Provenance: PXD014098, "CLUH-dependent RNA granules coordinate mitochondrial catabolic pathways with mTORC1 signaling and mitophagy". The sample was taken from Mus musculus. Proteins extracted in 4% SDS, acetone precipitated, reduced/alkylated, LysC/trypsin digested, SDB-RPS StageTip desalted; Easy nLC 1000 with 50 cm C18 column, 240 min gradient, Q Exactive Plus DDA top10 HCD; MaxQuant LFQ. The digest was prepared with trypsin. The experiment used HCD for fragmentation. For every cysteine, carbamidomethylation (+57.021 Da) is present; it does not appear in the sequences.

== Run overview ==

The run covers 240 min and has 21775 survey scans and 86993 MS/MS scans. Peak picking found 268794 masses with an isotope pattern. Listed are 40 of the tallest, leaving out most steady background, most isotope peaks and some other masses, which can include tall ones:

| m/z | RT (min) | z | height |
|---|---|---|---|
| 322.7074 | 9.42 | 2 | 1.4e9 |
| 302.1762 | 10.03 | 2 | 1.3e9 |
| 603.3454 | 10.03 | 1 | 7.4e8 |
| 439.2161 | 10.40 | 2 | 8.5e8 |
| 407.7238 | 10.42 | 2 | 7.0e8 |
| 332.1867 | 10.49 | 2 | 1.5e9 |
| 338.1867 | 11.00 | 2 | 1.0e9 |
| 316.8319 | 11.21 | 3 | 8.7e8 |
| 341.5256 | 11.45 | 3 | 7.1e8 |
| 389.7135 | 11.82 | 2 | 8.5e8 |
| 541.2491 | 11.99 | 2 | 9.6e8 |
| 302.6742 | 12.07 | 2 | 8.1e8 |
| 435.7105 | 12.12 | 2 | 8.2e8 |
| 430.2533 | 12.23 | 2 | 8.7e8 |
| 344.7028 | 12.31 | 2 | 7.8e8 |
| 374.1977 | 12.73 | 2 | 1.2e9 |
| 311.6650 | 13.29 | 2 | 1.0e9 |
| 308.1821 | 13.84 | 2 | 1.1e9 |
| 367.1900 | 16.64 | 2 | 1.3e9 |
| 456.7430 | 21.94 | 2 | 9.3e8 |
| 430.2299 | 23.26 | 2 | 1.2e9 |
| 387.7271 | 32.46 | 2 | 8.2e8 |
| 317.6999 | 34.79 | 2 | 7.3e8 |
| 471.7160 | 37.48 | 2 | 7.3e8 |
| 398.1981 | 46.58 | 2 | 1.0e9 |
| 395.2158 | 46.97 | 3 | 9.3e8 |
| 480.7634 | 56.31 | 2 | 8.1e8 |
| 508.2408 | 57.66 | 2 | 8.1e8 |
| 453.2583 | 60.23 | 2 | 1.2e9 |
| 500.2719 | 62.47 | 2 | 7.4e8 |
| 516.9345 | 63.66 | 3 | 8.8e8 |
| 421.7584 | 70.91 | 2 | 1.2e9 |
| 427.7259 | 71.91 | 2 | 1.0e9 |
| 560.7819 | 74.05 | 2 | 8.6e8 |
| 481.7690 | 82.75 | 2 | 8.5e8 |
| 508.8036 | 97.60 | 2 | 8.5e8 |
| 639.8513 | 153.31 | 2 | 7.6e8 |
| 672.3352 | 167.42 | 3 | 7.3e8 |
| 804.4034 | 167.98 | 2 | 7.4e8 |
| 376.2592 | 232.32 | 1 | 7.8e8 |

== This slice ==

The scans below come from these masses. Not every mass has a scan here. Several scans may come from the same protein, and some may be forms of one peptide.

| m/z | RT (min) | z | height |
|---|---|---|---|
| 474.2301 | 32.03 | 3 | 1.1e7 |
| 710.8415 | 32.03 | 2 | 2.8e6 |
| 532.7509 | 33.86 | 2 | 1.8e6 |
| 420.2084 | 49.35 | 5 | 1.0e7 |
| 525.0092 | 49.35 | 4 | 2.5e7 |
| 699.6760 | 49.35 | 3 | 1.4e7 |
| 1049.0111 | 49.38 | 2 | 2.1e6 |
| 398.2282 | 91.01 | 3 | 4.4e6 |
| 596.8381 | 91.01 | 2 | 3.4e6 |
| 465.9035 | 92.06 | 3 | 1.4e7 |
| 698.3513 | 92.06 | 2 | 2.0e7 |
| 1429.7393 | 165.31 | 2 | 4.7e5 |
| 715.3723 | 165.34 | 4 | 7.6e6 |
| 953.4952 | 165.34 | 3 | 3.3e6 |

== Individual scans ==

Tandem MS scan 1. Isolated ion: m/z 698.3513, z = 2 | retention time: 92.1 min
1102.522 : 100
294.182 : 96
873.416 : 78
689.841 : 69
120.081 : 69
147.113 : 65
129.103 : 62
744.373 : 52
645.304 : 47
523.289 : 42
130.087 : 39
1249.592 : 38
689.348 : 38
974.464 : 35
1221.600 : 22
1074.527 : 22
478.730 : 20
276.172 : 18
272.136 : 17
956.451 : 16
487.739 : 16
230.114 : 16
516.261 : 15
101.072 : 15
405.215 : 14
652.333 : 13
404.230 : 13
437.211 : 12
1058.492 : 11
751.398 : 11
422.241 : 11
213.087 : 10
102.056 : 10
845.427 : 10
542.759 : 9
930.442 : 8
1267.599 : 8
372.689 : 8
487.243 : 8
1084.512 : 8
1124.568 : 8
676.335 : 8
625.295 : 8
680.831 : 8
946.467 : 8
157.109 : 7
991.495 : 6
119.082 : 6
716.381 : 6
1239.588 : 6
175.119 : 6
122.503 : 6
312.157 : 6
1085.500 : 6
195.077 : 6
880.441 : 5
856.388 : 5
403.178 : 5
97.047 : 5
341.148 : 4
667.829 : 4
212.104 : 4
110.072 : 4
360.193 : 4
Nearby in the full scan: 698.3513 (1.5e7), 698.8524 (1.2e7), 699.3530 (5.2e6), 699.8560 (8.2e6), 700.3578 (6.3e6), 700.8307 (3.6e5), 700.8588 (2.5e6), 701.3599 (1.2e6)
Ions assigned:
- b9, 1102.522
- y2, 294.182
- b7, 873.416
- p-NH3^2, 689.841
- imm. F, 120.081
- y1, 147.113
- y1-H2O, 129.103
- b6, 744.373
- b5, 645.304
- y4, 523.289
- y1-NH3, 130.087
- b10, 1249.592
- p-H2O^2, 689.348
- b8, 974.464
- a10, 1221.600
- a9, 1074.527
- b8-H2O^2, 478.730
- y2-H2O, 276.172
- b2, 272.136
- b8-H2O, 956.451
- b8^2, 487.739
- internal TQ, 230.114
- b4, 516.261
- imm. Q, 101.072
- y3-NH3, 405.215
- y5, 652.333
- y3-H2O, 404.230
- b7^2, 437.211
- y6, 751.398
- y3, 422.241
- imm. E, 102.056
- b9-H2O^2, 542.759
- b6^2, 372.689
- b9-H2O, 1084.512
- y9, 1124.568
- b10^2, 625.295
- a8, 946.467
- a6, 716.381
- y10, 1239.588
- b9-NH3, 1085.500
- y7, 880.441
- b7-NH3, 856.388
- b3, 403.178
- internal TQ-H2O, 212.104
Likeliest peptide: RDMIEVETQFK
ID confidence: 0.99
From: Endoplasmic reticulum aminopeptidase 1 (Erap1, Q9EQH2)

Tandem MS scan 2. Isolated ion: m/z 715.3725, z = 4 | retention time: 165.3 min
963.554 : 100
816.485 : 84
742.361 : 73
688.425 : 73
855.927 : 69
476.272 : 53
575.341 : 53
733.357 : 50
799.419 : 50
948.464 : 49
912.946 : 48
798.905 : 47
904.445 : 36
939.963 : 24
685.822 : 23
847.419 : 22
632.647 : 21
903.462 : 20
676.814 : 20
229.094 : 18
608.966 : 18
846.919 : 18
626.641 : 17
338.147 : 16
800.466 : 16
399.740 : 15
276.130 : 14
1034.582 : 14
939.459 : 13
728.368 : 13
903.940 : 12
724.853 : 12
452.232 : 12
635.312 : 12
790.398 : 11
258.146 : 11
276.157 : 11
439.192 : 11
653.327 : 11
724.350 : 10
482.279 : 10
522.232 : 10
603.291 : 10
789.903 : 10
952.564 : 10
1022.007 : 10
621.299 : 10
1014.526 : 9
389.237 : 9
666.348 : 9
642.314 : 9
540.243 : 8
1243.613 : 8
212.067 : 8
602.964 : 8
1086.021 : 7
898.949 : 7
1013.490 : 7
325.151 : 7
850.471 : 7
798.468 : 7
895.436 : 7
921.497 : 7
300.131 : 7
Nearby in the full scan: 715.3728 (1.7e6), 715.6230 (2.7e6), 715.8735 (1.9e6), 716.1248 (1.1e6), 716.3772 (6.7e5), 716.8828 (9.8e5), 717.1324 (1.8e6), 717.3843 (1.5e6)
Ions assigned:
- y8, 963.554
- y7, 816.485
- b14^2, 742.361
- y6, 688.425
- b16^2, 855.927
- y4, 476.272
- y5, 575.341
- b14-H2O^2, 733.357
- b18^2, 948.464
- b17^2, 912.946
- b15^2, 798.905
- b18-NH3^2, 939.963
- b13^2, 685.822
- b16-NH3^2, 847.419
- b18^3, 632.647
- b13-H2O^2, 676.814
- internal NN, 229.094
- b17^3, 608.966
- b16-H2O^2, 846.919
- b3, 338.147
- y7-H2O^2, 399.740
- y9, 1034.582
- b18-H2O^2, 939.459
- b17-H2O^2, 903.940
- b6-H2O, 635.312
- b15-NH3^2, 790.398
- y2-H2O, 258.146
- y2, 276.157
- b4, 439.192
- b6, 653.327
- b20^3, 724.350
- y8^2, 482.279
- b5-H2O, 522.232
- b15-H2O^2, 789.903
- b19^2, 1022.007
- y3, 389.237
- b5, 540.243
- b20^2, 1086.021
- b19-NH3^2, 1013.490
- y7-H2O, 798.468
- internal NNA, 300.131
Likeliest peptide: EAHTTISSNDRASLINNAFQLVSIEK
ID confidence: 0.99
From: Endoplasmic reticulum aminopeptidase 1 (Erap1, Q9EQH2)

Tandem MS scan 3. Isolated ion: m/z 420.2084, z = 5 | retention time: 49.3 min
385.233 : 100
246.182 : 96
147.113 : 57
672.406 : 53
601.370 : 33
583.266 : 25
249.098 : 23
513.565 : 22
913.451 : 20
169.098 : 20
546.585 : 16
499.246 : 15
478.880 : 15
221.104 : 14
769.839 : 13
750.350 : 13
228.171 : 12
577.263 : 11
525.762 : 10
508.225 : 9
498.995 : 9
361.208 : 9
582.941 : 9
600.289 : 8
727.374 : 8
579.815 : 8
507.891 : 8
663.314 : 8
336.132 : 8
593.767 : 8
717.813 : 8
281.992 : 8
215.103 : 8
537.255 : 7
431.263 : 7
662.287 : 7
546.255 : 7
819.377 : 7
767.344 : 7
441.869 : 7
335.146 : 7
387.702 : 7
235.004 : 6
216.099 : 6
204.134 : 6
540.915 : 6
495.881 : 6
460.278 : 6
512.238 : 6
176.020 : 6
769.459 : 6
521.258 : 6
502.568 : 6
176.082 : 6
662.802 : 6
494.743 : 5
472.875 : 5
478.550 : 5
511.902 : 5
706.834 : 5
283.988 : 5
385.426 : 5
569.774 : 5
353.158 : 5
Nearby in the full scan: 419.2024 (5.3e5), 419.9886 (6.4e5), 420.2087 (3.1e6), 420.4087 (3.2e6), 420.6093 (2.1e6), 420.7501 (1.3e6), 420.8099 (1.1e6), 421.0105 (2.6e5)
Ions assigned:
- y2, 246.182
- y1, 147.113
- b13^3, 513.565
- b14^3, 546.585
- b13^2, 769.839
- y2-H2O, 228.171
- y3, 361.208
- internal WRQE, 600.289
- y9^2, 579.815
- b3-NH3, 336.132
- b14^2, 819.377
- b3-H2O, 335.146
- b2, 216.099
- y4, 460.278
- b3, 353.158
Likeliest peptide: SQHSSSTSHWRQEVVDVK
ID confidence: 0.90
From: Endoplasmic reticulum aminopeptidase 1 (Erap1, Q9EQH2)
Further peaks fit a co-eluting peptide: APAGILNGK/2 at m/z 420.75, with b2 169.098, y2 204.134, y4 431.263, y6 601.370, y7 672.406, y8 769.459

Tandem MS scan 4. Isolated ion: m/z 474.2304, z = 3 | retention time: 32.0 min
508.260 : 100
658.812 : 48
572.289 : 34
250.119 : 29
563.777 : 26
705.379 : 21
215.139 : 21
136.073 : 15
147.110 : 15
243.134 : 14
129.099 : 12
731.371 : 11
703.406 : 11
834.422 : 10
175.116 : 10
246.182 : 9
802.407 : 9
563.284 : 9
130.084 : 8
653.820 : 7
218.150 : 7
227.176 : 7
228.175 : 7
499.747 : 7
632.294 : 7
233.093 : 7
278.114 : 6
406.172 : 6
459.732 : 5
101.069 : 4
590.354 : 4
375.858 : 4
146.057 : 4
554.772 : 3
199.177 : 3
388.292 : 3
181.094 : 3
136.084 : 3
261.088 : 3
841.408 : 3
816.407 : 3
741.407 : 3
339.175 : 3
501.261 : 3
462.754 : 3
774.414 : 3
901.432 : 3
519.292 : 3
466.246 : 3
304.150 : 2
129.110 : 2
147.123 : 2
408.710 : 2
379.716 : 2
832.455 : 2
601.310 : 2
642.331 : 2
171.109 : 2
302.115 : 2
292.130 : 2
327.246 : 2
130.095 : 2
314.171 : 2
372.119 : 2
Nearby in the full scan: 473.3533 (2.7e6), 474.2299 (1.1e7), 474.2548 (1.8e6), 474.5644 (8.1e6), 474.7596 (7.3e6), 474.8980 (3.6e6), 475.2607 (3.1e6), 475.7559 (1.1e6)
Ions assigned:
- y8^2, 508.260
- y9^2, 572.289
- a2, 250.119
- y9-NH3^2, 563.777
- imm. Y, 136.073
- y1, 175.116
- y9-H2O^2, 563.284
- y10^2, 653.820
- y8-NH3^2, 499.747
- b2, 278.114
- b3, 406.172
- y7^2, 459.732
- b2-NH3, 261.088
- y6-NH3, 741.407
- y8^3, 339.175
- y7-NH3, 901.432
- y6^2, 379.716
- y5-NH3, 642.331
- internal YQ, 292.130
Likeliest peptide: NYQPCVQRAER
ID confidence: 0.99
From: Endoplasmic reticulum aminopeptidase 1 (Erap1, Q9EQH2)

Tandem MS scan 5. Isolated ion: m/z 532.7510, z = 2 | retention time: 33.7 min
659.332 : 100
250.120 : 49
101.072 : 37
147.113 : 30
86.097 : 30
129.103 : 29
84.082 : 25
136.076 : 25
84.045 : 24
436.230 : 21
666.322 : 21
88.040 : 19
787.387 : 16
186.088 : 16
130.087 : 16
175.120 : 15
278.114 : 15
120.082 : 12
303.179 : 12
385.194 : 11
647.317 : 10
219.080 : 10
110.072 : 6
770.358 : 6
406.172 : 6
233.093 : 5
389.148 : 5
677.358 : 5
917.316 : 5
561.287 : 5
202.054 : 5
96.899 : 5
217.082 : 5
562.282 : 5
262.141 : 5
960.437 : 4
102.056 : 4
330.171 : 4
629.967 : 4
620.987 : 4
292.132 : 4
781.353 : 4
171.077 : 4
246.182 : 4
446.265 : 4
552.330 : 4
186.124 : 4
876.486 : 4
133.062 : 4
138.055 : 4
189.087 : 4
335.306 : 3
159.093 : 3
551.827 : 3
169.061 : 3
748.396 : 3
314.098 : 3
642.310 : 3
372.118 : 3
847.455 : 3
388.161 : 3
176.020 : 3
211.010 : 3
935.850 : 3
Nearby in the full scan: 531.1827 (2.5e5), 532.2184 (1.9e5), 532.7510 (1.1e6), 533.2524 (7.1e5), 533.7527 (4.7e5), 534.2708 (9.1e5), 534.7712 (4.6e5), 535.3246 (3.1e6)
Compared with scan 4, the neutral mass is about 356.18 Da lighter. Recurring here: that scan's b2, b3 and y1. Moved by the same mass, divided by the ion's charge: that scan's y8^2 to 330.171 (y5^2 here).
Ions assigned:
- y5, 659.332
- a2, 250.120
- imm. Q, 101.072
- imm. Y, 136.076
- imm. Q-NH3, 84.045
- y6, 787.387
- y1, 175.120
- b2, 278.114
- y2, 303.179
- y6-NH3, 770.358
- b3, 406.172
- b3-NH3, 389.148
- y4, 562.282
- y5^2, 330.171
- y5-NH3, 642.310
- b3-H2O, 388.161
Likeliest peptide: NYQPCVQR
ID confidence: 0.99
From: Endoplasmic reticulum aminopeptidase 1 (Erap1, Q9EQH2)

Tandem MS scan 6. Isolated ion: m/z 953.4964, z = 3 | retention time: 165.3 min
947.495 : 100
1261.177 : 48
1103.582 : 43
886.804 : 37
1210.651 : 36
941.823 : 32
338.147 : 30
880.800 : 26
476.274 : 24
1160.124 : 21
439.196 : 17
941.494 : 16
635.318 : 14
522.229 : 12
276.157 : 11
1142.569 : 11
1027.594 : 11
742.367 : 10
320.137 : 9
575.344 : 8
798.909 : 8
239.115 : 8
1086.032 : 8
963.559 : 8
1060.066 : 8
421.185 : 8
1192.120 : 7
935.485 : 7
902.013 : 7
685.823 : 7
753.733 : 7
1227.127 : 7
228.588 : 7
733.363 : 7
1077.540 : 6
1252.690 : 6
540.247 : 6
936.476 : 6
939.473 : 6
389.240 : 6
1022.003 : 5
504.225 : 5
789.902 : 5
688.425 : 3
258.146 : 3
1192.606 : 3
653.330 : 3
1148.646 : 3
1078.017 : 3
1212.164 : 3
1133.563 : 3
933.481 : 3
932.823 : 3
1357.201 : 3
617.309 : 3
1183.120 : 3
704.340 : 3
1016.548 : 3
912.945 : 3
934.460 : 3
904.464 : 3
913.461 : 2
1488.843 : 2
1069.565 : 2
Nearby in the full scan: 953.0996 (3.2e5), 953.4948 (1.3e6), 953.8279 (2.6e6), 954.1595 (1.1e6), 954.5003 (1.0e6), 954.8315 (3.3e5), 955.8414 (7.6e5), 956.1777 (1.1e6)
Same neutral mass as scan 2, in a different charge state and at about the same time. Shared peaks include that scan's b19^2, b20^2, y2, y3, y4, y5, y6 and y8.
Ions assigned:
- p-H2O^3, 947.495
- y23^2, 1261.177
- y20^2, 1103.582
- y24^3, 886.804
- y22^2, 1210.651
- b3, 338.147
- y4, 476.274
- y21^2, 1160.124
- b4, 439.196
- b6-H2O, 635.318
- b5-H2O, 522.229
- y2, 276.157
- b21^2, 1142.569
- b14^2, 742.367
- b3-H2O, 320.137
- y5, 575.344
- b15^2, 798.909
- internal HT, 239.115
- b20^2, 1086.032
- y8, 963.559
- y19^2, 1060.066
- b4-H2O, 421.185
- b22^2, 1192.120
- y16^2, 902.013
- b13^2, 685.823
- b23-NH3^2, 1227.127
- b14-H2O^2, 733.363
- b5, 540.247
- b18-H2O^2, 939.473
- y3, 389.240
- b19^2, 1022.003
- b15-H2O^2, 789.902
- y6, 688.425
- y2-H2O, 258.146
- b6, 653.330
- y10, 1148.646
- b21-H2O^2, 1133.563
- b22-H2O^2, 1183.120
- y18^2, 1016.548
- b17^2, 912.945
- y13, 1488.843
Likeliest peptide: EAHTTISSNDRASLINNAFQLVSIEK
ID confidence: 0.99
From: Endoplasmic reticulum aminopeptidase 1 (Erap1, Q9EQH2)

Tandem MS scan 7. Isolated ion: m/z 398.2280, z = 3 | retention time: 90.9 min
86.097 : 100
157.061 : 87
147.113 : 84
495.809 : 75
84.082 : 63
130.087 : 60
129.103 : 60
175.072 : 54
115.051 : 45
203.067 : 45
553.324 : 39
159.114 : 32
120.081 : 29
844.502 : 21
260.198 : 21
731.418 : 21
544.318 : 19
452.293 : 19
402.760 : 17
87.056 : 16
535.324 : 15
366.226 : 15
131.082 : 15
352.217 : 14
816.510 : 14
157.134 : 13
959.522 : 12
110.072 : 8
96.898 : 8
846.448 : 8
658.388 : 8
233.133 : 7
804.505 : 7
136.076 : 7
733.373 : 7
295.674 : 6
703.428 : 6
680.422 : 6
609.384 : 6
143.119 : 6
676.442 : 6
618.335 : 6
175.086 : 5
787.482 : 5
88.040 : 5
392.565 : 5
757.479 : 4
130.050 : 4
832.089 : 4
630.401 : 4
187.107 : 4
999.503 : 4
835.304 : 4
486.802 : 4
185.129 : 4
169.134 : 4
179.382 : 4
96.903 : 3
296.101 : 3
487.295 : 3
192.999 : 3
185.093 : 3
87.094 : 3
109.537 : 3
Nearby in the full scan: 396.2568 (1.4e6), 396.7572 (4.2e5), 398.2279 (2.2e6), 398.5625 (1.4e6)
Ions assigned:
- imm. L/I, 86.097
- y1, 147.113
- y8^2, 495.809
- imm. K-NH3, 84.082
- y1-NH3, 130.087
- y1-H2O, 129.103
- a2, 175.072
- b2, 203.067
- y9^2, 553.324
- internal SV-CO, 159.114
- imm. F, 120.081
- y2, 260.198
- y9-H2O^2, 544.318
- y7^2, 452.293
- y6^2, 402.760
- y6, 804.505
- y6-NH3, 787.482
- imm. D, 88.040
- internal SV, 187.107
- y8-H2O^2, 486.802
- y8-NH3^2, 487.295
Likeliest peptide: SDSVQRFLLK
ID confidence: 0.99
From: Endoplasmic reticulum aminopeptidase 1 (Erap1, Q9EQH2)

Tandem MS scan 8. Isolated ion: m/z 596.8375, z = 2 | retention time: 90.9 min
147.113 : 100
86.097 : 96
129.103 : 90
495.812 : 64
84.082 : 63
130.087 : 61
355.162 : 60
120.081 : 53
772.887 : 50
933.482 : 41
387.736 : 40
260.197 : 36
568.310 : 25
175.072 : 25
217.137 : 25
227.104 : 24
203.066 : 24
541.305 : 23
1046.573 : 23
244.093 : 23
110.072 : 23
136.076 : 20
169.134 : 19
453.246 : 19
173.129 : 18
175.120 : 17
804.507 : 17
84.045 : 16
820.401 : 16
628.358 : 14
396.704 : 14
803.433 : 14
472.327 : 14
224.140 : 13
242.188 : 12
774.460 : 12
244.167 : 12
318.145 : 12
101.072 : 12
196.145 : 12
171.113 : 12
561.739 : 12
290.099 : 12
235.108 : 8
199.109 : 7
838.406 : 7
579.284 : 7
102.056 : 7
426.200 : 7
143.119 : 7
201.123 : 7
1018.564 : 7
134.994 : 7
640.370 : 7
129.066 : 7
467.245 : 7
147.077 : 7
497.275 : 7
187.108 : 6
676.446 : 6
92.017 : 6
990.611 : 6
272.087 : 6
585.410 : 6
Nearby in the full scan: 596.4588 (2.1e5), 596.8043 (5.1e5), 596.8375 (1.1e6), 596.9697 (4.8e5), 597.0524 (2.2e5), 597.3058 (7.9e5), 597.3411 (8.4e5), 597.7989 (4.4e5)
Same neutral mass as scan 7, at another charge and at about the same time. Shared peaks include scan 7's b2, y1, y2, y6 and y8^2.
Ions assigned:
- y1, 147.113
- imm. L/I, 86.097
- y1-H2O, 129.103
- y8^2, 495.812
- imm. K-NH3, 84.082
- y1-NH3, 130.087
- imm. F, 120.081
- b8, 933.482
- y2, 260.197
- a2, 175.072
- b2, 203.066
- b9, 1046.573
- y6, 804.507
- imm. Q-NH3, 84.045
- b7, 820.401
- y2-H2O, 242.188
- imm. Q, 101.072
- b3, 290.099
- a9, 1018.564
- b8^2, 467.245
- internal SV, 187.108
- y5, 676.446
- y8, 990.611
- b3-H2O, 272.087
Likeliest peptide: SDSVQRFLLK
ID confidence: 0.99
From: Endoplasmic reticulum aminopeptidase 1 (Erap1, Q9EQH2)

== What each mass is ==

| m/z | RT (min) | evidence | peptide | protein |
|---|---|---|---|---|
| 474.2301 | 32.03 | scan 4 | NYQPCVQRAER | Erap1 |
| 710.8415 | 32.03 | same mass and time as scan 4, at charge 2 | NYQPCVQRAER | Erap1 |
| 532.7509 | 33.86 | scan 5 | NYQPCVQR | Erap1 |
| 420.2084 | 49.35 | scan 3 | SQHSSSTSHWRQEVVDVK | Erap1 |
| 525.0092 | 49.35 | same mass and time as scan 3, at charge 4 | SQHSSSTSHWRQEVVDVK | Erap1 |
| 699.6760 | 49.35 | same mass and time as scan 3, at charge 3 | SQHSSSTSHWRQEVVDVK | Erap1 |
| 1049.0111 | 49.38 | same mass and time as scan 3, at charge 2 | SQHSSSTSHWRQEVVDVK | Erap1 |
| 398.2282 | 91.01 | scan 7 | SDSVQRFLLK | Erap1 |
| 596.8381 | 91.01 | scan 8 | SDSVQRFLLK | Erap1 |
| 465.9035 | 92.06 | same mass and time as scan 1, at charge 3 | RDMIEVETQFK | Erap1 |
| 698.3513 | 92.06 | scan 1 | RDMIEVETQFK | Erap1 |
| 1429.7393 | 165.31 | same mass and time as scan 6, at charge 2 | EAHTTISSNDRASLINNAFQLVSIEK | Erap1 |
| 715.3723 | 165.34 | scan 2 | EAHTTISSNDRASLINNAFQLVSIEK | Erap1 |
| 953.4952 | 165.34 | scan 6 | EAHTTISSNDRASLINNAFQLVSIEK | Erap1 |

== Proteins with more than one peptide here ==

- Scans 1, 2, 3, 4, 5, 6, 7 and 8: 6 peptides of Endoplasmic reticulum aminopeptidase 1 (Erap1, Q9EQH2). These scans cover residues 490-507, 563-572, 615-640, 679-689 and 728-738 of its 930 residues.